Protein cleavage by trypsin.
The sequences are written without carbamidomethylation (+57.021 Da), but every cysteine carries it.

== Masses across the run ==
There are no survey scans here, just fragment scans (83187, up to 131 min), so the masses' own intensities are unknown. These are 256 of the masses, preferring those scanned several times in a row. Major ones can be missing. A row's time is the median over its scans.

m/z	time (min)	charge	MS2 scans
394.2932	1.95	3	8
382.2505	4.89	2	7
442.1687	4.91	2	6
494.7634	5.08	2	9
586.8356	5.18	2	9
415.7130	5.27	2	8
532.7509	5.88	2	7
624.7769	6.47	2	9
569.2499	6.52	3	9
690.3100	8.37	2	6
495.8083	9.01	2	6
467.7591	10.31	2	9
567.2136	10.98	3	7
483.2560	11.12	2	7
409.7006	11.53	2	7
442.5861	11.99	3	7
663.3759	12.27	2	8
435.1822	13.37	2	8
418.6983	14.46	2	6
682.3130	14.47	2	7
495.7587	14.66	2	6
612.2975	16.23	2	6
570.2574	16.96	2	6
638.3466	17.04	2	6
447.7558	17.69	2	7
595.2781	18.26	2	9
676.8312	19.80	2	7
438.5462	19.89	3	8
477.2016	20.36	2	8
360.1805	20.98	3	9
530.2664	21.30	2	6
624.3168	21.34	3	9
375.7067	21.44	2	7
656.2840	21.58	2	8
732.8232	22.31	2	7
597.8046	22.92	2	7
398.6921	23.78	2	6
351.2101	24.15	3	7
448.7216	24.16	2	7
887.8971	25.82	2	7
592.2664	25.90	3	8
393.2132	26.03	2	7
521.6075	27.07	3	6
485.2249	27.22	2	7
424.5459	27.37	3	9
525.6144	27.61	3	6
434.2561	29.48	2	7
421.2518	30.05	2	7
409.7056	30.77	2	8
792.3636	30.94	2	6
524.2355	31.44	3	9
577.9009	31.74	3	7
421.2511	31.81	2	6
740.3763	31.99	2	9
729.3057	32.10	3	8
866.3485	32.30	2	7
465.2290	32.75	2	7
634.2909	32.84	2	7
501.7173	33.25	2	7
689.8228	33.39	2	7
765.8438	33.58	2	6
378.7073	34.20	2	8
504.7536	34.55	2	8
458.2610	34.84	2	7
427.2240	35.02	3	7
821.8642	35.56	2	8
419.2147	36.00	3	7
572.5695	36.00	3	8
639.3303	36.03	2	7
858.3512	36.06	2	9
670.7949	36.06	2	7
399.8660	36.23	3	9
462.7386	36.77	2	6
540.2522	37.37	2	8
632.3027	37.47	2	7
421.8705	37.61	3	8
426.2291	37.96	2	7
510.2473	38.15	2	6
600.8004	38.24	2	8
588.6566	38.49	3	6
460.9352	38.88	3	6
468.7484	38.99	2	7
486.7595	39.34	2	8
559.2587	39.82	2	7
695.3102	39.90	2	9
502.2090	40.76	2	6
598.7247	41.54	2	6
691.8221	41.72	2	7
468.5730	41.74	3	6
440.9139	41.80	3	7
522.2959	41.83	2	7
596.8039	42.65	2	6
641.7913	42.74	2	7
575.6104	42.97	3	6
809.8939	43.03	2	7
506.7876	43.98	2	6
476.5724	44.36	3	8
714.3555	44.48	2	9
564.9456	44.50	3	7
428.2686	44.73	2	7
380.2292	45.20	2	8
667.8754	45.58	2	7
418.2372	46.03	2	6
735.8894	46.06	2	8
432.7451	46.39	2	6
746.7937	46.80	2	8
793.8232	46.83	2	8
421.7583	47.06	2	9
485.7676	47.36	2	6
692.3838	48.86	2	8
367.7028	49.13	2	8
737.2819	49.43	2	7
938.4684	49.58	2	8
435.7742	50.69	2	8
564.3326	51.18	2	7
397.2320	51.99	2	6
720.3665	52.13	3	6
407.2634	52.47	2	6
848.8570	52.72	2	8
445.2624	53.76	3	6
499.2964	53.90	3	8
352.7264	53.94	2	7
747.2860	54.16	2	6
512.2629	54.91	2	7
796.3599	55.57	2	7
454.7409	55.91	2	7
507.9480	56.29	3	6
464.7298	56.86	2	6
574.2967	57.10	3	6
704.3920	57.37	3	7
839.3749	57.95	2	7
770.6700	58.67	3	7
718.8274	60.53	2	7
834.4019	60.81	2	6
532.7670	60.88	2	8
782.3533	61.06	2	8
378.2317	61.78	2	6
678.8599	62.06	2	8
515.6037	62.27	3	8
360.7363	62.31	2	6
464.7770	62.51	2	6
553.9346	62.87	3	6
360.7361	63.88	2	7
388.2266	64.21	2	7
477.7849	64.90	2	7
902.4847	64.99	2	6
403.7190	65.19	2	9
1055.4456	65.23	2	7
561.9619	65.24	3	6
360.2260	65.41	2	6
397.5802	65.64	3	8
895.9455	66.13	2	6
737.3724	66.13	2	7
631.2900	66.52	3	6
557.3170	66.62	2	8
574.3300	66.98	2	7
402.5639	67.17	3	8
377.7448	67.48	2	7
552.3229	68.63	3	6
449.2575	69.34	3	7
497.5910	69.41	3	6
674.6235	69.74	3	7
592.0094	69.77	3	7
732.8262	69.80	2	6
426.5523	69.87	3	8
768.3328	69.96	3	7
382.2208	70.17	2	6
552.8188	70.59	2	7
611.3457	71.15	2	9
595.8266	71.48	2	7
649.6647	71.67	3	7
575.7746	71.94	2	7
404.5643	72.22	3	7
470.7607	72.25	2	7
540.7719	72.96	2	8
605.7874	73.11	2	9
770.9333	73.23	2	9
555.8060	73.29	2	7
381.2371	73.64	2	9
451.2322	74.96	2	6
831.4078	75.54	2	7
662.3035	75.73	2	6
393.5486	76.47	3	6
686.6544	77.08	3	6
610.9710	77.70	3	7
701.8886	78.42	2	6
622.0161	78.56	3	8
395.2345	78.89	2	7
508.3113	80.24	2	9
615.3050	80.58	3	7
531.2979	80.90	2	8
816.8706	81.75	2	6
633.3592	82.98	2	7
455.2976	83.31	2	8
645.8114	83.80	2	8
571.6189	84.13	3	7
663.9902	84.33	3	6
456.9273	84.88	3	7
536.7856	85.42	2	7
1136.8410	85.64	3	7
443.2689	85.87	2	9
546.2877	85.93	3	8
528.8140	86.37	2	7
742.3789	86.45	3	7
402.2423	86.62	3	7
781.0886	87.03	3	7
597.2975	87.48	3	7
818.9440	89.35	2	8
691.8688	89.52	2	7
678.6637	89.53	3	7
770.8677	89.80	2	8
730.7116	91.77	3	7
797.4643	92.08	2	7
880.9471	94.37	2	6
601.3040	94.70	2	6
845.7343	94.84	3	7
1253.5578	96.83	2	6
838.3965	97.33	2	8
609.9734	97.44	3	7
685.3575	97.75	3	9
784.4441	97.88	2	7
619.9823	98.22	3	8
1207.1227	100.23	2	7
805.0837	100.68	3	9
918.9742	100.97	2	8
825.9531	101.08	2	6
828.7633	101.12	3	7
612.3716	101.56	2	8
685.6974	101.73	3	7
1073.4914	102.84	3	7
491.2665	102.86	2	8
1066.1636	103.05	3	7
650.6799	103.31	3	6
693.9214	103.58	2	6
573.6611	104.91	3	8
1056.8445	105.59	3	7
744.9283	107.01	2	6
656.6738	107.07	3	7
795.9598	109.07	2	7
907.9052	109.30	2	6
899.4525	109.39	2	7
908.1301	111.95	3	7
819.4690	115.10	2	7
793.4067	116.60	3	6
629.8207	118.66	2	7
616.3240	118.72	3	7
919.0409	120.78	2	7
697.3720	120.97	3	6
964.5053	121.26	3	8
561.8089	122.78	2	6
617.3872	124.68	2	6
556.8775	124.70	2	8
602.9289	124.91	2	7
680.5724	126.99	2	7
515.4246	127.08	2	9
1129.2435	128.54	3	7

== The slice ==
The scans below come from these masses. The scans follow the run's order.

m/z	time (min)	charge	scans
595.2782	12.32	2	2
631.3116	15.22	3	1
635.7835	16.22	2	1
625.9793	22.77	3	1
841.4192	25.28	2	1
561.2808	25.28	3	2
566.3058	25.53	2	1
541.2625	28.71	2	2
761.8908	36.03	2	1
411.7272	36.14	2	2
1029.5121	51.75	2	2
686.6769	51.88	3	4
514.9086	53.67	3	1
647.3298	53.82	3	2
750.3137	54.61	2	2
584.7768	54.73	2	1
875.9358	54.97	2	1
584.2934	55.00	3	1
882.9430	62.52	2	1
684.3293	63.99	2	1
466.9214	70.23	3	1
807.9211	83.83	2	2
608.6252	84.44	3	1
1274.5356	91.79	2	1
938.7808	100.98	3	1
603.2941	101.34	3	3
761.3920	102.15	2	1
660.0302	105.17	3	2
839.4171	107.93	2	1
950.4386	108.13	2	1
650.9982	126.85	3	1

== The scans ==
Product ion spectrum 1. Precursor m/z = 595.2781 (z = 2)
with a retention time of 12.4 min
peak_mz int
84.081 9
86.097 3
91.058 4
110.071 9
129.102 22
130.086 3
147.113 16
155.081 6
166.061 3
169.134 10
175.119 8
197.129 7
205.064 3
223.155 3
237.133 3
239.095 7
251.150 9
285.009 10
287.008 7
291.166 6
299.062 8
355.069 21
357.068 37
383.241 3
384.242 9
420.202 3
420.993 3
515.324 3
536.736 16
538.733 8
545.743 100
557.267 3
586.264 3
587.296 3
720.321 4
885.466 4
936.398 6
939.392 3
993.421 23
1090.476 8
Fragment assignments:
- 84.081: imm K-NH3
- 110.071: imm H
- 129.102: y1-H2O
- 130.086: y1-NH3
- 147.113: y1
- 155.081: int PG
- 169.134: a2
- 197.129: b2
- 291.166: y3
- 420.202: y4
- 536.736: y10-H2O++
- 545.743: y10++
- 557.267: y5
- 586.264: precursor-H2O++
- 720.321: y6
- 936.398: y8
- 993.421: y9
- 1090.476: y10
Best match: VPGSEYHEGSK
Match probability: 0.99

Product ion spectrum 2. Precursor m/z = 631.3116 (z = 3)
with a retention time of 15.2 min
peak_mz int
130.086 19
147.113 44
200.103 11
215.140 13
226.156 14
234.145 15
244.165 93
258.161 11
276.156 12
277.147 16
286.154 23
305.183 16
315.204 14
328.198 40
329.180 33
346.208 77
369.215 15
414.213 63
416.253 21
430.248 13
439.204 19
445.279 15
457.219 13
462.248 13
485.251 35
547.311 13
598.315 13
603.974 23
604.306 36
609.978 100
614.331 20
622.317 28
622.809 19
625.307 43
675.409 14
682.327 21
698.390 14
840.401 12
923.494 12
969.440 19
Fragment assignments:
- 130.086: y1-NH3
- 147.113: y1
- 234.145: y2
- 305.183: y3
- 430.248: y8-CH4SO++
- 439.204: b4-H2O
- 457.219: b4
- 462.248: y8++
- 547.311: y5
- 609.978: precursor-CH4SO+++
- 625.307: precursor-H2O+++
- 675.409: y6
- 682.327: b6
- 840.401: b8
- 923.494: y8
- 969.440: b9
Best match: EGRNPQTGETM(ox)KIEASK
Match probability: 0.99

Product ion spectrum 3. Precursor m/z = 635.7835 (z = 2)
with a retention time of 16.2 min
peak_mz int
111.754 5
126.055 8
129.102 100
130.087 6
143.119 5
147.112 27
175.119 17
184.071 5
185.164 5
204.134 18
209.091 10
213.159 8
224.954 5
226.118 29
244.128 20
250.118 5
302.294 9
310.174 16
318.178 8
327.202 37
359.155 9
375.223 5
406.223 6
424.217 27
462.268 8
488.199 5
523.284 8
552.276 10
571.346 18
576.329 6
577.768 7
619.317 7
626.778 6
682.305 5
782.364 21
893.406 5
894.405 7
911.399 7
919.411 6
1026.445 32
Fragment assignments:
- 129.102: y1-H2O
- 130.087: y1-NH3
- 147.112: y1
- 204.134: y2
- 226.118: b2-H2O
- 244.128: b2
- 318.178: y3
- 359.155: b3
- 488.199: b4
- 552.276: y5
- 577.768: y10++
- 626.778: precursor-NH3++
- 782.364: y7
- 893.406: y8-H2O
- 894.405: y8-H2O 13C
- 911.399: y8
- 1026.445: y9
Best match: DKDETESFNGK isolated at M+1
Match probability: 0.99

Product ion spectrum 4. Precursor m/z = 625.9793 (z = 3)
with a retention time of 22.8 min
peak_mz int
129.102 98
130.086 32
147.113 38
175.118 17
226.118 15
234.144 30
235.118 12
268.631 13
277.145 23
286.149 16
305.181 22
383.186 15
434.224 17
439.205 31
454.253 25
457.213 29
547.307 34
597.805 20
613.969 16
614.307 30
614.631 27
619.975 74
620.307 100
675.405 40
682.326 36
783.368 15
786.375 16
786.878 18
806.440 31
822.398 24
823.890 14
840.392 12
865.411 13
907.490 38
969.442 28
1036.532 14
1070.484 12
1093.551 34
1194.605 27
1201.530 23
Relative to scan 2, the neutral mass is about 16.00 Da lighter. Shared peaks include that scan's b6, b8, b9, y1, y2, y3, y5 and y6. Moved by the same mass, divided by the ion's charge: that scan's y8 to 907.490, y8++ to 454.253.
Fragment assignments:
- 129.102: y1-H2O
- 130.086: y1-NH3
- 147.113: y1
- 226.118: int PQ
- 234.144: y2
- 268.631: b5-H2O++
- 305.181: y3
- 383.186: b7-H2O++
- 434.224: y4
- 439.205: b4-H2O
- 454.253: y8++
- 457.213: b4
- 547.307: y5
- 597.805: y11++
- 619.975: precursor-H2O+++
- 620.307: precursor-NH3+++
- 675.405: y6
- 682.326: b6
- 783.368: b7
- 786.375: b14++
- 786.878: b14++ 13C
- 806.440: y7
- 840.392: b8
- 865.411: b16++
- 907.490: y8
- 969.442: b9
- 1036.532: y9
- 1070.484: b10
- 1093.551: y10
- 1194.605: y11
- 1201.530: b11
Best match: EGRNPQTGETMKIEASK
Match probability: 0.99

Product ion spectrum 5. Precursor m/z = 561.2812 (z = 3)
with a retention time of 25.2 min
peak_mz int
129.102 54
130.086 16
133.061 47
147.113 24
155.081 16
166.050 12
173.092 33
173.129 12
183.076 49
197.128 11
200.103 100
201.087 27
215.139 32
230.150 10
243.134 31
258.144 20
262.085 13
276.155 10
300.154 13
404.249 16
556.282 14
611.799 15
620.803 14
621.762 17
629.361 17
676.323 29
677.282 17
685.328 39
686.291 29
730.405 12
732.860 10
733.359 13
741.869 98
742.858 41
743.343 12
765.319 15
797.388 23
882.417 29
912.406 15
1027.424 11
Fragment assignments:
- 129.102: y1-H2O
- 130.086: y1-NH3
- 147.113: y1
- 183.076: b2-NH3
- 200.103: b2
- 215.139: int IE-CO
- 230.150: int TK
- 243.134: int IE
- 258.144: y2-H2O
- 276.155: y2
- 404.249: y3
- 556.282: y9++
- 611.799: y10-H2O++
- 620.803: y10++
- 676.323: y11-H2O++
- 685.328: y11++
- 732.860: y12-H2O++
- 733.359: y12-NH3++
- 741.869: y12++
- 797.388: y13-NH3++
- 882.417: y7
Best match: AQIEETKSEFDKEK
Match probability: 0.99

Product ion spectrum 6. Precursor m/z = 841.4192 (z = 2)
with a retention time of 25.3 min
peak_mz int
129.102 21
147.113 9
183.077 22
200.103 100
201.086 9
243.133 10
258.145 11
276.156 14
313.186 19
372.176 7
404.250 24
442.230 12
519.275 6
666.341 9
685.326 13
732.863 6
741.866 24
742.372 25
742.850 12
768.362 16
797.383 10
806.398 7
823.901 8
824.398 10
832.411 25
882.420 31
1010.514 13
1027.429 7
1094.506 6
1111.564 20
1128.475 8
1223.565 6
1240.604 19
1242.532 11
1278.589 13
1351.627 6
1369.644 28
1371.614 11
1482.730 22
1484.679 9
Same neutral mass as scan 5, in a different charge state and at about the same time. The peaks in common include scan 5's b2, y1, y2, y3, y7, y11++ and y12++.
Fragment assignments:
- 129.102: y1-H2O
- 147.113: y1
- 183.077: b2-NH3
- 200.103: b2
- 243.133: int IE
- 258.145: y2-H2O
- 276.156: y2
- 313.186: b3
- 372.176: int IEE
- 404.250: y3
- 442.230: b4
- 519.275: y4
- 666.341: y5
- 685.326: y11++
- 732.863: y12-H2O++
- 741.866: y12++
- 742.372: y12++ 13C
- 768.362: b13++
- 797.383: y13-NH3++
- 832.411: precursor-H2O++
- 882.420: y7
- 1010.514: y8
- 1111.564: y9
- 1240.604: y10
- 1278.589: b11
- 1351.627: y11-H2O
- 1369.644: y11
- 1482.730: y12
Best match: AQIEETKSEFDKEK
Match probability: 0.99

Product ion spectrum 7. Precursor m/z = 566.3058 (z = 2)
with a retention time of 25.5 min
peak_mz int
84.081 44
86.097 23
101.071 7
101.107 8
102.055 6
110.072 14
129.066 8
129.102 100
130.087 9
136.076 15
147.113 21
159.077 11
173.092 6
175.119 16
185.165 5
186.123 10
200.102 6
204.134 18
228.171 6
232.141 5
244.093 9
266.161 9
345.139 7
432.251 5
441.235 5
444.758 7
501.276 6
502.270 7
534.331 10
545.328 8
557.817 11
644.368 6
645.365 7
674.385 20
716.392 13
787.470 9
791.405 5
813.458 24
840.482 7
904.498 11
Fragment assignments:
- 84.081: imm K-NH3
- 86.097: imm L/I
- 101.071: a2
- 101.107: imm K
- 102.055: imm E
- 129.066: b2
- 129.102: y1-H2O
- 130.087: y1-NH3
- 147.113: y1
- 244.093: b3
- 345.139: b4
- 432.251: y3
- 444.758: y7++
- 502.270: y8++
- 674.385: y5
- 787.470: y6
Best match: AGDTIEIREK
Match probability: 0.99

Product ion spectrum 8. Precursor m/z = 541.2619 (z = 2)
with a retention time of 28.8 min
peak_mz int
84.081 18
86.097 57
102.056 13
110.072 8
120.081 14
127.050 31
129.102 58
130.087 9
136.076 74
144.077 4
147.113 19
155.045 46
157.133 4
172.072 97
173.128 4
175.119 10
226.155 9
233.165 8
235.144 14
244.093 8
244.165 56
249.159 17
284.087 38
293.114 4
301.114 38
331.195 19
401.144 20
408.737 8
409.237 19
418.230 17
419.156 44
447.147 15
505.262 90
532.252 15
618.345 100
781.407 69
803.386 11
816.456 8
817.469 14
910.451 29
Fragment assignments:
- 84.081: imm K-NH3
- 86.097: imm L/I
- 102.056: imm E
- 129.102: y1-H2O
- 130.087: y1-NH3
- 136.076: imm Y
- 144.077: a2
- 147.113: y1
- 155.045: b2-NH3
- 172.072: b2
- 226.155: y2-H2O
- 244.093: int NE
- 244.165: y2
- 284.087: b3-NH3
- 293.114: int EY
- 301.114: b3
- 331.195: y3
- 418.230: y4
- 447.147: b4-NH3
- 505.262: y5
- 532.252: precursor-H2O++
- 618.345: y6
- 781.407: y7
- 910.451: y8
Best match: GNEYLSSSPK
Match probability: 0.99

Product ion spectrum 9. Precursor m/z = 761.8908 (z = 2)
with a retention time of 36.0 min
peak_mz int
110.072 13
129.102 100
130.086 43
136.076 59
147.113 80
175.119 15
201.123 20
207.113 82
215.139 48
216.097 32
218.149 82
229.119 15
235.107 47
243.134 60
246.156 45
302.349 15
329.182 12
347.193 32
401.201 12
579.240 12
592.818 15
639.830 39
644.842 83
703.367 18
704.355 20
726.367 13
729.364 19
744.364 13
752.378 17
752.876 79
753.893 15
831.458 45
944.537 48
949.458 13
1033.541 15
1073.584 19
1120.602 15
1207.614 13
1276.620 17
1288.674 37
Fragment assignments:
- 129.102: y1-H2O
- 130.086: y1-NH3
- 136.076: imm Y
- 147.113: y1
- 201.123: y2-NH3
- 207.113: a2
- 215.139: int EL-CO
- 216.097: int SQ
- 218.149: y2
- 229.119: int VE
- 235.107: b2
- 243.134: int EL
- 329.182: y3-H2O
- 347.193: y3
- 579.240: b5
- 592.818: y10-NH3++
- 644.842: y11++
- 703.367: y6
- 726.367: y12++
- 752.876: precursor-H2O++
- 831.458: y7
- 944.537: y8
- 949.458: b8
- 1073.584: y9
- 1288.674: y11
Best match: AYSQELKEQVEAK
Match probability: 0.99

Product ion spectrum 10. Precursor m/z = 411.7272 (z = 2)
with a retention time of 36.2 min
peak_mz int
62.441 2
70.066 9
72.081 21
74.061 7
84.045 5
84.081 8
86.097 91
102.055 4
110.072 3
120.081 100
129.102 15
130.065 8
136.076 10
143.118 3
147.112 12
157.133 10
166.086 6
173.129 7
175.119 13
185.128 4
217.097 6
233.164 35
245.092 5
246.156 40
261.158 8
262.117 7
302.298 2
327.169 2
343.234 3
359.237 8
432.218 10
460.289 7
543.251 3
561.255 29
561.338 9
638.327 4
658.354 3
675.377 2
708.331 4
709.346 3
Fragment assignments:
- 74.061: imm T
- 86.097: imm L/I
- 120.081: imm F
- 157.133: int LA-CO
- 175.119: y1
- 185.128: int LA
- 245.092: b2-NH3
- 246.156: y2
- 262.117: b2
- 359.237: y3
- 460.289: y4
- 561.338: y5
- 658.354: y6-NH3
- 675.377: y6
Best match: FNTTLAR
Match probability: 0.99

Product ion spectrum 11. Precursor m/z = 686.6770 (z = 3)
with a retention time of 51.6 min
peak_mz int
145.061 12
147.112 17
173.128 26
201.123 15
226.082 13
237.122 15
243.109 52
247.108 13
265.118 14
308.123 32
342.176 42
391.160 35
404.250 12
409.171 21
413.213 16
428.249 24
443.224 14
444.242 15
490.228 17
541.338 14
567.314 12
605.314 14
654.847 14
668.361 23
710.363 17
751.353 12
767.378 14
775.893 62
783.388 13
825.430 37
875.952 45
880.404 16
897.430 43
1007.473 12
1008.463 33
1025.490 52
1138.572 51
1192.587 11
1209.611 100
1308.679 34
Fragment assignments:
- 145.061: b2
- 147.112: y1
- 173.128: int TV-CO
- 201.123: int TV
- 237.122: int YT-CO
- 243.109: int NQ
- 247.108: int YT-H2O
- 265.118: int YT
- 308.123: b3
- 342.176: int VNQ
- 391.160: b4-H2O
- 404.250: y3
- 409.171: b4
- 413.213: int NQVA
- 443.224: int TVNQ
- 490.228: b5-H2O
- 567.314: y4
- 605.314: y10++
- 654.847: y11++
- 668.361: y5
- 710.363: y12-NH3++
- 767.378: y13-NH3++
- 775.893: y13++
- 783.388: y6
- 825.430: y14++
- 875.952: y15++
- 880.404: y7-NH3
- 897.430: y7
- 1007.473: y8-H2O
- 1008.463: y8-NH3
- 1025.490: y8
- 1138.572: y9
- 1192.587: y10-NH3
- 1209.611: y10
- 1308.679: y11
Best match: SGYTVNQVAIQNDTYKEK
Match probability: 0.99

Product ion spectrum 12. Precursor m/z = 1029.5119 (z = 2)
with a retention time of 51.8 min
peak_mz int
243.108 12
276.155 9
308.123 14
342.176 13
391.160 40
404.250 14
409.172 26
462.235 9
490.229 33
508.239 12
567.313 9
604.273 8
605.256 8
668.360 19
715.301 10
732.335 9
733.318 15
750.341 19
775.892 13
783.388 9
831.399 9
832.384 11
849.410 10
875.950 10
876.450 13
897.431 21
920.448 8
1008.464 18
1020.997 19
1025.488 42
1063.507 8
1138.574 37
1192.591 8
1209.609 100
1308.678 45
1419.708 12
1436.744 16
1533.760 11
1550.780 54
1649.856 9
The same neutral mass as scan 11, at another charge and at about the same time. Recurring here: scan 11's y6, y7, y8, y9, y10, y11, y13++ and y15++.
Fragment assignments:
- 243.108: int NQ
- 276.155: y2
- 308.123: b3
- 342.176: int VNQ
- 391.160: b4-H2O
- 404.250: y3
- 409.172: b4
- 490.229: b5-H2O
- 508.239: b5
- 567.313: y4
- 604.273: b6-H2O
- 605.256: b6-NH3
- 668.360: y5
- 732.335: b7-H2O
- 733.318: b7-NH3
- 750.341: b7
- 775.892: y13++
- 783.388: y6
- 831.399: b8-H2O
- 832.384: b8-NH3
- 849.410: b8
- 875.950: y15++
- 876.450: y15++ 13C
- 897.431: y7
- 920.448: b9
- 1008.464: y8-NH3
- 1020.997: precursor-NH3++
- 1025.488: y8
- 1138.574: y9
- 1192.591: y10-NH3
- 1209.609: y10
- 1308.678: y11
- 1419.708: y12-NH3
- 1436.744: y12
- 1533.760: y13-NH3
- 1550.780: y13
- 1649.856: y14
Best match: SGYTVNQVAIQNDTYKEK
Match probability: 0.99

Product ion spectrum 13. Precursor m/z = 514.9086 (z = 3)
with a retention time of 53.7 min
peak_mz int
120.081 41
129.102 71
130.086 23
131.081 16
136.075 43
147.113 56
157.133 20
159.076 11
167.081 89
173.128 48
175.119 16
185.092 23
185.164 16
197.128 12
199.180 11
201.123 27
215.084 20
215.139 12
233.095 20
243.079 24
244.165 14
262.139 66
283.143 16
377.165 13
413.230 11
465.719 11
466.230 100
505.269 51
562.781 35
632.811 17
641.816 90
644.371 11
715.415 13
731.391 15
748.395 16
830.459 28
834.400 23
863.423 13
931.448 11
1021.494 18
Fragment assignments:
- 129.102: y1-H2O
- 130.086: y1-NH3
- 136.075: imm Y
- 147.113: y1
- 233.095: a2
- 243.079: b2-H2O
- 262.139: y2
- 377.165: y3
- 505.269: y8++
- 562.781: y9++
- 632.811: y11-H2O++
- 641.816: y11++
Best match: EMGTDYRVTIDDK
Match probability: 0.99

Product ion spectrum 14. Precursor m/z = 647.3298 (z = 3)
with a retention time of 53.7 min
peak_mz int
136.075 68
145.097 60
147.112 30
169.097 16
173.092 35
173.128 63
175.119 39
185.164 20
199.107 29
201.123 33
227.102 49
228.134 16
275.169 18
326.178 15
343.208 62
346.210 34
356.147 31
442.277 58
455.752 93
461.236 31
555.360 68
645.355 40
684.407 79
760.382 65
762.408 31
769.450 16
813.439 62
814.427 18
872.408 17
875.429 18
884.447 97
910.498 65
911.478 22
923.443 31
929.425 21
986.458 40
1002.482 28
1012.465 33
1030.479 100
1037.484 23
Fragment assignments:
- 145.097: a2
- 169.097: int PA
- 173.092: b2
- 175.119: y1
- 199.107: int TP
- 227.102: int PE
- 343.208: y3
- 356.147: int PEE
- 442.277: y4
- 455.752: y8++
- 555.360: y5
- 684.407: y6
- 762.408: y14++
- 813.439: y7
- 872.408: b8
- 884.447: y16++
- 910.498: y8
- 929.425: b9
- 1002.482: a10
- 1012.465: b10-H2O
- 1030.479: b10
Best match: TADEVRAEGTPEEIVPAR
Match probability: 0.99

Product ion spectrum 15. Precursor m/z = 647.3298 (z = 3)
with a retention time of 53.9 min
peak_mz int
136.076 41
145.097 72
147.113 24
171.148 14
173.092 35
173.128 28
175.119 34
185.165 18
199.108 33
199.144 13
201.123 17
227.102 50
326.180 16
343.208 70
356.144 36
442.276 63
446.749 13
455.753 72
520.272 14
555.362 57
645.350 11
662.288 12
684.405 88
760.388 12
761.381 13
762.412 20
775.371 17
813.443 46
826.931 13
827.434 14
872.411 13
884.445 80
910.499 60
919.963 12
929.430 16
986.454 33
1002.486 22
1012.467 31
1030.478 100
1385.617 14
Same precursor as scan 14 and at about the same time. Shared peaks include scan 14's y4, y5, y6, y7, y8, y8++, y14++ and y16++.
Fragment assignments:
- 145.097: a2
- 173.092: b2
- 175.119: y1
- 199.108: int TP
- 227.102: int PE
- 326.180: y3-NH3
- 343.208: y3
- 356.144: int PEE
- 442.276: y4
- 446.749: y8-H2O++
- 455.753: y8++
- 555.362: y5
- 684.405: y6
- 762.412: y14++
- 813.443: y7
- 826.931: y15++
- 827.434: y15++ 13C
- 872.411: b8
- 884.445: y16++
- 910.499: y8
- 919.963: y17++
- 929.430: b9
- 1002.486: a10
- 1012.467: b10-H2O
- 1030.478: b10
- 1385.617: b13
Best match: TADEVRAEGTPEEIVPAR
Match probability: 0.99

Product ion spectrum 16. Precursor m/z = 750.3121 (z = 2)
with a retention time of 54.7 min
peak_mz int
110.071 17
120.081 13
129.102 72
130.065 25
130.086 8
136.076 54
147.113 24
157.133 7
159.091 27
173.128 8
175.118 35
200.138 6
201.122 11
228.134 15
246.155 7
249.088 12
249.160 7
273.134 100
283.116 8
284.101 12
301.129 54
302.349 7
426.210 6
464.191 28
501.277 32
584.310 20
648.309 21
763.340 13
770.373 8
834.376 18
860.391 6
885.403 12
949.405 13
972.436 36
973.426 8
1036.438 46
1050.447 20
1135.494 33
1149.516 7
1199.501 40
Fragment assignments:
- 136.076: imm Y
- 159.091: imm W
- 175.118: y1
- 246.155: y2
- 273.134: a2
- 283.116: b2-H2O
- 284.101: b2-NH3
- 301.129: b2
- 464.191: b3
- 501.277: y5
- 584.310: y6-CH4SO
- 648.309: y6
- 763.340: y7
- 770.373: y8-CH4SO
- 834.376: y8
- 885.403: y9-CH4SO
- 949.405: y9
- 972.436: y10-CH4SO
- 1036.438: y10
- 1135.494: y11-CH4SO
- 1199.501: y11
Best match: NWYSDADM(ox)PASAR
Match probability: 0.99

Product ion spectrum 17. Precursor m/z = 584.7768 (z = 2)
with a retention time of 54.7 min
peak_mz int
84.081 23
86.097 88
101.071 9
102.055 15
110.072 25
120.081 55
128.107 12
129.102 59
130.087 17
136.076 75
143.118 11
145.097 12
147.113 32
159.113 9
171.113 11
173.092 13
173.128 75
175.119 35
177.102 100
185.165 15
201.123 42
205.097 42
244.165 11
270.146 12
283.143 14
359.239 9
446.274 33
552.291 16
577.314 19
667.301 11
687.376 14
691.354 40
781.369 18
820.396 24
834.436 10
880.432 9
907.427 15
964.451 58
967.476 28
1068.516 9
Fragment assignments:
- 86.097: imm L/I
- 102.055: imm E
- 120.081: imm F
- 175.119: y1
- 177.102: a2
- 205.097: b2
- 359.239: y3
- 446.274: y4
- 577.314: y5
- 691.354: y6
- 820.396: y7
- 907.427: y8
- 964.451: y9
Best match: GFGSENMSAIR
Match probability: 0.99

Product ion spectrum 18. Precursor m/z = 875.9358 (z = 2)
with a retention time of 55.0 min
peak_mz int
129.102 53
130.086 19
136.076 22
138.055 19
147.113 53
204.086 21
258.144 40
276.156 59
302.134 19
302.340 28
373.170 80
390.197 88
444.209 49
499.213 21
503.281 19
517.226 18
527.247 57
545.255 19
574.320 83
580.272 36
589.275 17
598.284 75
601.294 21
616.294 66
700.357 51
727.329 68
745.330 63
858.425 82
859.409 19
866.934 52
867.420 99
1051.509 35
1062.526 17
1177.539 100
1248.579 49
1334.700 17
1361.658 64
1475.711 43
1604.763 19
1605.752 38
Fragment assignments:
- 129.102: y1-H2O
- 130.086: y1-NH3
- 147.113: y1
- 258.144: y2-H2O
- 276.156: y2
- 373.170: y3-NH3
- 390.197: y3
- 503.281: y4
- 574.320: y5
- 580.272: b11-H2O++
- 589.275: b11++
- 601.294: b5
- 616.294: b12-NH3++
- 700.357: b6
- 858.425: b8
- 866.934: precursor-H2O++
- 867.420: precursor-NH3++
- 1051.509: y10
- 1062.526: b10
- 1177.539: b11
- 1248.579: b12
- 1361.658: b13
- 1475.711: b14
- 1604.763: b15
Best match: VRESEVGTGFDALNEK
Match probability: 0.99

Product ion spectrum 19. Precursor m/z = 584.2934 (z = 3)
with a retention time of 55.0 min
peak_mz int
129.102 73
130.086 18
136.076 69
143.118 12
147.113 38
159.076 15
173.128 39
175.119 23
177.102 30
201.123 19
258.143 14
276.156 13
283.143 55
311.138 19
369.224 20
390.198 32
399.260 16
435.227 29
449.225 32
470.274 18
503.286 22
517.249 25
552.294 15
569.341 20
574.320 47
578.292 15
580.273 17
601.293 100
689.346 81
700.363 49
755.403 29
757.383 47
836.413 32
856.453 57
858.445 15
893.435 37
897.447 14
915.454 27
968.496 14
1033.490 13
Same neutral mass as scan 18, in a different charge state and at about the same time. The peaks in common include scan 18's b5, b6, y1, y2, y3, y4 and y5.
Fragment assignments:
- 129.102: y1-H2O
- 130.086: y1-NH3
- 147.113: y1
- 159.076: int GT
- 258.143: y2-H2O
- 276.156: y2
- 390.198: y3
- 449.225: b9-H2O++
- 503.286: y4
- 517.249: y10-H2O++
- 574.320: y5
- 578.292: precursor-H2O+++
- 580.273: b11-H2O++
- 601.293: b5
- 689.346: y6
- 700.363: b6
- 757.383: b7
- 836.413: y7
- 893.435: y8
- 897.447: b9-H2O
- 915.454: b9
- 1033.490: y10-H2O
Best match: VRESEVGTGFDALNEK
Match probability: 0.99

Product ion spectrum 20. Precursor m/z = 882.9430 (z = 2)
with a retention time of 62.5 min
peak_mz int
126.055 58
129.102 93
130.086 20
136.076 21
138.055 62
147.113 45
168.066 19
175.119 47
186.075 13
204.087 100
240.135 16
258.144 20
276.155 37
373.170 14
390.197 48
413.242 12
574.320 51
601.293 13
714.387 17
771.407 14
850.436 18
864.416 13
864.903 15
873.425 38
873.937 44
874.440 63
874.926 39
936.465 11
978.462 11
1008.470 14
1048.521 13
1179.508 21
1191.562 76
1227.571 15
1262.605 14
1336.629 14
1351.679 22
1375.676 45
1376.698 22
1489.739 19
Fragment assignments:
- 129.102: y1-H2O
- 130.086: y1-NH3
- 147.113: y1
- 258.144: y2-H2O
- 276.155: y2
- 373.170: y3-NH3
- 390.197: y3
- 574.320: y5
- 601.293: b5
- 850.436: y7
- 873.937: precursor-H2O++
- 874.440: precursor-H2O++ 13C
- 1191.562: b11
- 1262.605: b12
- 1375.676: b13
- 1489.739: b14
Best match: VRESEVGTGFD(me)ALNEK
Match probability: 0.10
Lower-ranked matches: VRESE(me)VGTGFDALNEK (0.10); VRE(me)SEVGTGFDALNEK (0.10); VR(me)ESEVGTGFDALNEK (0.05); another sequence or form (0.65)

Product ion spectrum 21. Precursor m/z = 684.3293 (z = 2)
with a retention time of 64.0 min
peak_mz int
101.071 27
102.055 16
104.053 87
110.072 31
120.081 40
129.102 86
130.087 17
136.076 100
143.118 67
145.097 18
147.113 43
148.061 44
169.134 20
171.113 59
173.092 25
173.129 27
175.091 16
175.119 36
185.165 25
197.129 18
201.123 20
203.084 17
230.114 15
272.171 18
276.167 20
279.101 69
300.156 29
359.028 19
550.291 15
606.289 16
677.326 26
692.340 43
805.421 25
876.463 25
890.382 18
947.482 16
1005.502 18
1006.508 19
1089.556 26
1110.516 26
Fragment assignments:
- 102.055: imm E
- 104.053: imm M
- 136.076: imm Y
- 143.118: a2
- 148.061: y1
- 171.113: b2
- 279.101: y2
- 300.156: b3
- 947.482: b9
- 1089.556: b11
Best match: AVEIKDGAYAAME
Match probability: 0.90
Probably mixed in: MTQEALGMVETR (2+, m/z 683.33): y1 175.119, y2 276.167, y6 692.340, y7 805.421, y8 876.463, y9 1005.502

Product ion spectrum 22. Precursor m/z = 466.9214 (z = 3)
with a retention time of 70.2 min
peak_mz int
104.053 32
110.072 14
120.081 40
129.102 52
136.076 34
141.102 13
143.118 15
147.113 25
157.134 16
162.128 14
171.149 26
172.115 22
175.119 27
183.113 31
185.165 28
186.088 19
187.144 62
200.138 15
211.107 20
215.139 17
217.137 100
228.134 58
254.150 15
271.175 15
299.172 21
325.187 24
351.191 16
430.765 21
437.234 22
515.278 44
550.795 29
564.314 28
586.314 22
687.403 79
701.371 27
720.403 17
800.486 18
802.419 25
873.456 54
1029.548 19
Fragment assignments:
- 110.072: imm H
- 120.081: imm F
- 175.119: y1
- 186.088: int NA
- 200.138: a2
- 211.107: b2-NH3
- 228.134: b2
- 271.175: a3
- 299.172: b3
- 351.191: y5++
- 437.234: y7++
- 515.278: y9++
- 550.795: y10++
- 564.314: y4
- 586.314: y11++
- 701.371: y5
- 802.419: y6
- 873.456: y7
- 1029.548: y9
Best match: LNAAGVATHFIER
Match probability: 0.99

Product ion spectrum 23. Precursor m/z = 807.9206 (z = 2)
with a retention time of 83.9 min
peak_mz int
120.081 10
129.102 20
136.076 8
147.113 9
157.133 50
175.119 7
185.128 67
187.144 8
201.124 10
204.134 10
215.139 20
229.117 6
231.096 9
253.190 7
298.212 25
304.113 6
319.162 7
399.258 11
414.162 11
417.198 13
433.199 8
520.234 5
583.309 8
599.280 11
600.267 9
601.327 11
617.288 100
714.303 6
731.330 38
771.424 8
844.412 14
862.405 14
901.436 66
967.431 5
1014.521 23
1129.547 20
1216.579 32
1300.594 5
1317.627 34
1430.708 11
Fragment assignments:
- 129.102: y1-H2O
- 147.113: y1
- 157.133: a2
- 185.128: b2
- 187.144: int LT-CO
- 201.124: int DL-CO
- 204.134: y2
- 215.139: int LT
- 229.117: int DL
- 298.212: b3
- 304.113: int TSD
- 319.162: y3
- 399.258: b4
- 414.162: int PSND
- 417.198: int LTSD
- 433.199: y4
- 520.234: y5
- 583.309: b6-H2O
- 599.280: y6-H2O
- 600.267: y6-NH3
- 617.288: y6
- 714.303: y7-NH3
- 731.330: y7
- 771.424: b8
- 844.412: y8
- 901.436: y9
- 1014.521: y10
- 1129.547: y11
- 1216.579: y12
- 1300.594: y13-NH3
- 1317.627: y13
- 1430.708: y14
Best match: AILTSDLGLNPSNDGK
Match probability: 0.99

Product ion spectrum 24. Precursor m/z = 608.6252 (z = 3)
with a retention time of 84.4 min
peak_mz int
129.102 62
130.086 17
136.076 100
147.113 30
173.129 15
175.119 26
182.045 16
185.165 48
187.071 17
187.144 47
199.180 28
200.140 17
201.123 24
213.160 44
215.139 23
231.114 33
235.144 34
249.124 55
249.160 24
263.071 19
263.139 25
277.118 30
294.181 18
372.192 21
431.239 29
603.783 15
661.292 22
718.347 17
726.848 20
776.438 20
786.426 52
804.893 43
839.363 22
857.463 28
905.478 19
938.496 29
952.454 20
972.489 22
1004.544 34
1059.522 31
Fragment assignments:
- 129.102: y1-H2O
- 130.086: y1-NH3
- 147.113: y1
- 249.124: a2
- 277.118: b2
- 294.181: y2
- 372.192: b3-H2O
- 431.239: y3
- 603.783: y11++
- 661.292: y12++
- 786.426: y7
- 857.463: y8
- 972.489: y9
- 1059.522: y10
Best match: EFLLDM(ox)SDAGAQVHFK
Match probability: 0.99

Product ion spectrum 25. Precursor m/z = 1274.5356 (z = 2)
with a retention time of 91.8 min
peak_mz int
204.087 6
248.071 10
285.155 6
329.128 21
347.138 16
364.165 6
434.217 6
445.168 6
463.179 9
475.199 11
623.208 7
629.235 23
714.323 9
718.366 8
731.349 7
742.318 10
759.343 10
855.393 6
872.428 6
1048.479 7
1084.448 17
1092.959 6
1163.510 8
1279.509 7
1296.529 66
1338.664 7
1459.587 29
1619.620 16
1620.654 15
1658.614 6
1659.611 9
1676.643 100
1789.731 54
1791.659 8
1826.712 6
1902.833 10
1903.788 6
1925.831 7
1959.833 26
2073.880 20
Fragment assignments:
- 248.071: b2
- 285.155: int NGL
- 329.128: b3-H2O
- 347.138: b3
- 445.168: y5-H2O
- 463.179: y5
- 475.199: b4
- 623.208: y6
- 629.235: b6-NH3
- 731.349: a7
- 742.318: b7-NH3
- 759.343: b7
- 855.393: b8-NH3
- 872.428: b8
- 1084.448: y10
- 1092.959: y20-NH3++
- 1279.509: y12-NH3
- 1296.529: y12
- 1459.587: y13
- 1619.620: y14
- 1658.614: y15-H2O
- 1659.611: y15-NH3
- 1676.643: y15
- 1789.731: y16
- 1902.833: y17
- 1959.833: y18
- 2073.880: y19
Best match: CSVQNGLLGCYPDRFGTCQGSGD
Match probability: 0.99

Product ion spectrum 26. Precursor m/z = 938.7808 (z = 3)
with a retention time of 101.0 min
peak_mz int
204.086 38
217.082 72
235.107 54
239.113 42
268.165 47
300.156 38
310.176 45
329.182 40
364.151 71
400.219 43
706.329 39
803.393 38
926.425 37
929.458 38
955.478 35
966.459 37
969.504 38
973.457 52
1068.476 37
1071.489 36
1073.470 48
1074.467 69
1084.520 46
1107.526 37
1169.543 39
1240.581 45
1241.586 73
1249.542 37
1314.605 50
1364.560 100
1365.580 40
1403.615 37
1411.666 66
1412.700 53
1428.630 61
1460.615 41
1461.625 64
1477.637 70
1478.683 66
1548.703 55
Fragment assignments:
- 217.082: b2
- 310.176: y2
- 364.151: b3
- 706.329: y11++
- 955.478: y7
- 1084.520: y8
- 1107.526: b9-H2O
- 1169.543: y18++
- 1240.581: b10
- 1314.605: y10
- 1403.615: b11
- 1411.666: y11
Best match: SEFIYLEKDN(deam)YPTEEEQFQIYK
Match probability: 0.65
Lower-ranked matches: SEFIYLEKDNYPTEEEQFQIYK isolated at M+1 (0.25)

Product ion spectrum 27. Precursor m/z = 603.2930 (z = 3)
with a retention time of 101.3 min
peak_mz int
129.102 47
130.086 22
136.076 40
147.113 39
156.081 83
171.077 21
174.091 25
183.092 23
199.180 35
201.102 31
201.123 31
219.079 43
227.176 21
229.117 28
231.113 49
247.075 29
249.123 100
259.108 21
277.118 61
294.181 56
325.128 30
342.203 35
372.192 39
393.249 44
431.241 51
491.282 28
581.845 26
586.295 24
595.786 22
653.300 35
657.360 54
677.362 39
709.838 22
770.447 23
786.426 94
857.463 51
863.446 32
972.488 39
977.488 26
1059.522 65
Against scan 24, this peptide measures about 16.00 Da lighter. The peaks in common include scan 24's b2, y1, y2, y3, y7, y8, y9 and y10. Shifted by that mass, divided by the ion's charge: that scan's y11++ to 595.786, y12++ to 653.300.
Fragment assignments:
- 129.102: y1-H2O
- 130.086: y1-NH3
- 147.113: y1
- 199.180: int LL-CO
- 201.123: int LD-CO
- 219.079: int MS
- 227.176: int LL
- 229.117: int LD
- 247.075: int DM
- 249.123: a2
- 259.108: b2-H2O
- 277.118: b2
- 294.181: y2
- 342.203: int LLD
- 372.192: b3-H2O
- 431.241: y3
- 595.786: y11++
- 653.300: y12++
- 709.838: y13++
- 786.426: y7
- 857.463: y8
- 972.488: y9
- 1059.522: y10
Best match: EFLLDMSDAGAQVHFK
Match probability: 0.99

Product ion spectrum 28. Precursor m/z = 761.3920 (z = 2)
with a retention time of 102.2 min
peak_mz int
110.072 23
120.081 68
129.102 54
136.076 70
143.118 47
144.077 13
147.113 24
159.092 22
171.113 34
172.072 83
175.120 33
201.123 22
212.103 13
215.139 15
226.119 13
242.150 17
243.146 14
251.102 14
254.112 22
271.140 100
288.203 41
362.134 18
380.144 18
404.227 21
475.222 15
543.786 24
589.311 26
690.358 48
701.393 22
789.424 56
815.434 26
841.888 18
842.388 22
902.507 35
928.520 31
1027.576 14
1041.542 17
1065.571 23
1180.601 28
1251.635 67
Fragment assignments:
- 129.102: y1-H2O
- 136.076: imm Y
- 143.118: int VA-CO
- 144.077: a2
- 147.113: y1
- 159.092: imm W
- 171.113: int VA
- 172.072: b2
- 201.123: y2-NH3
- 243.146: a3
- 254.112: b3-NH3
- 271.140: b3
- 404.227: y3
- 589.311: y5
- 690.358: y6
- 789.424: y7
- 902.507: y8
- 1065.571: y9
- 1180.601: y10
- 1251.635: y11
Best match: NGVADYIVTGQWAK
Match probability: 0.99

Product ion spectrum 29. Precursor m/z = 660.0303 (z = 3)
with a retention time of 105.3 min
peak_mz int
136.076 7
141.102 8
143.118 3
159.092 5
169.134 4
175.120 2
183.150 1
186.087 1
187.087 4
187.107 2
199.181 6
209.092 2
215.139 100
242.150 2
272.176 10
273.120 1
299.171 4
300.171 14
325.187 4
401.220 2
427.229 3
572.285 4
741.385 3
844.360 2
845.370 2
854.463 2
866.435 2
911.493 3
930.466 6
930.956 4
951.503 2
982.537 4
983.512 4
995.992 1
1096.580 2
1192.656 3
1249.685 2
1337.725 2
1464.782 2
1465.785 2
Fragment assignments:
- 159.092: imm W
- 186.087: int QG
- 215.139: y2
- 242.150: int LQ
- 272.176: a2
- 273.120: int TNG
- 299.171: int QGL
- 300.171: b2
- 325.187: y3-H2O
- 401.220: b3
- 427.229: int LQQG
- 572.285: b5
- 1096.580: b10
- 1337.725: b12
- 1465.785: b13
Best match: LWTNGPIADKLQQGLQPV
Match probability: 0.90

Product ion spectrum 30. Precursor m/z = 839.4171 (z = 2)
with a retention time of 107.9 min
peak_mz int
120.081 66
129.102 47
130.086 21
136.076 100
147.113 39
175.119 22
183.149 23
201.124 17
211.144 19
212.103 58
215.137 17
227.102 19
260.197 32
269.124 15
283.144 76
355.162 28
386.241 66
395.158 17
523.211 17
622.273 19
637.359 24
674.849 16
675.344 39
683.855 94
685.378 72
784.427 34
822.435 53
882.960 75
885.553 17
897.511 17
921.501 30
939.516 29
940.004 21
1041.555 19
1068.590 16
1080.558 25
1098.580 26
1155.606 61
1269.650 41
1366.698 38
Fragment assignments: none
Best match: unassigned
Some peaks fit a peptide that may have been co-isolated: YFPNGGGSIFTFEIK (2+, m/z 838.92): y1 147.113, y2 260.197, y5 637.359, y6 784.427, y7 897.511, y9 1041.555, y10 1098.580, y11 1155.606, y12 1269.650, y13 1366.698

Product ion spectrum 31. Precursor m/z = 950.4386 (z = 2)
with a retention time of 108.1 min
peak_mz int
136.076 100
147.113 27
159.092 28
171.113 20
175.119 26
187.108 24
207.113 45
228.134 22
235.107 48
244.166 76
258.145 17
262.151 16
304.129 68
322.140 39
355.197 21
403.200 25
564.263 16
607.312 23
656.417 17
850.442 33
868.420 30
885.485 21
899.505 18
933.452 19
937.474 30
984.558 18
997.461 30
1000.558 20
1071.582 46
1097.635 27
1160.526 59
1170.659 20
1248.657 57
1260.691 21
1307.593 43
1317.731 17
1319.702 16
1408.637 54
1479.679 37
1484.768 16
Fragment assignments:
- 136.076: imm Y
- 147.113: y1
- 171.113: int VA
- 187.108: int SV
- 207.113: a2
- 235.107: b2
- 244.166: y2
- 258.145: int SVA
- 304.129: b3-H2O
- 322.140: b3
- 355.197: y3-H2O
- 403.200: b4-H2O
- 607.312: y5
- 868.420: y7
- 997.461: y8
- 1160.526: y9
- 1307.593: y10
- 1408.637: y11
- 1479.679: y12
Best match: AYSVATFYENFSFEPK
Match probability: 0.90

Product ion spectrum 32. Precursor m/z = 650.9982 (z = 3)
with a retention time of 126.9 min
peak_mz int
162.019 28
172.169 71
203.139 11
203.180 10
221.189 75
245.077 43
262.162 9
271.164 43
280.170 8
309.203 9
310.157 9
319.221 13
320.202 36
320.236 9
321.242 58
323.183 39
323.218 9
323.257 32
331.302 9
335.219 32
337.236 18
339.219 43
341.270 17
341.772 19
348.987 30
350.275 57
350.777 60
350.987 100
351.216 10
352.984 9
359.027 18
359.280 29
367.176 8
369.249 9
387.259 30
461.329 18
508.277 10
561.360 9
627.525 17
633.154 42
Fragment assignments: none
Best match: no confident match

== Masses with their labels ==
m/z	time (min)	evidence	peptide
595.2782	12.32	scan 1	VPGSEYHEGSK
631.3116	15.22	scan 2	EGRNPQTGETM(ox)KIEASK
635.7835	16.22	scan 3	DKDETESFNGK isolated at M+1
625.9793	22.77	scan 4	EGRNPQTGETMKIEASK
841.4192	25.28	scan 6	AQIEETKSEFDKEK
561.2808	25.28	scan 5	AQIEETKSEFDKEK
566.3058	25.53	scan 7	AGDTIEIREK
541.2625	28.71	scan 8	GNEYLSSSPK
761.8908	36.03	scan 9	AYSQELKEQVEAK
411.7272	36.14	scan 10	FNTTLAR
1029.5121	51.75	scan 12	SGYTVNQVAIQNDTYKEK
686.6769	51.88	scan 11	SGYTVNQVAIQNDTYKEK
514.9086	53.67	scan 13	EMGTDYRVTIDDK
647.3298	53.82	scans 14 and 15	TADEVRAEGTPEEIVPAR
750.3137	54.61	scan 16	NWYSDADM(ox)PASAR
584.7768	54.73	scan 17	GFGSENMSAIR
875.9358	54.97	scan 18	VRESEVGTGFDALNEK
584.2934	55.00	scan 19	VRESEVGTGFDALNEK
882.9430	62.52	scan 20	VRESEVGTGFD(me)ALNEK (only a guess)
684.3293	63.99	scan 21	AVEIKDGAYAAME
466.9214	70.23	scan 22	LNAAGVATHFIER
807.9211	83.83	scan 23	AILTSDLGLNPSNDGK
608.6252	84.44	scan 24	EFLLDM(ox)SDAGAQVHFK
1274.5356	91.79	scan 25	CSVQNGLLGCYPDRFGTCQGSGD
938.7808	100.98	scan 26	SEFIYLEKDN(deam)YPTEEEQFQIYK (uncertain)
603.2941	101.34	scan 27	EFLLDMSDAGAQVHFK
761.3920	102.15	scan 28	NGVADYIVTGQWAK
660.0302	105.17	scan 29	LWTNGPIADKLQQGLQPV
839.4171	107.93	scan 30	not assigned
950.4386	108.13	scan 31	AYSVATFYENFSFEPK
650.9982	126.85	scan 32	not assigned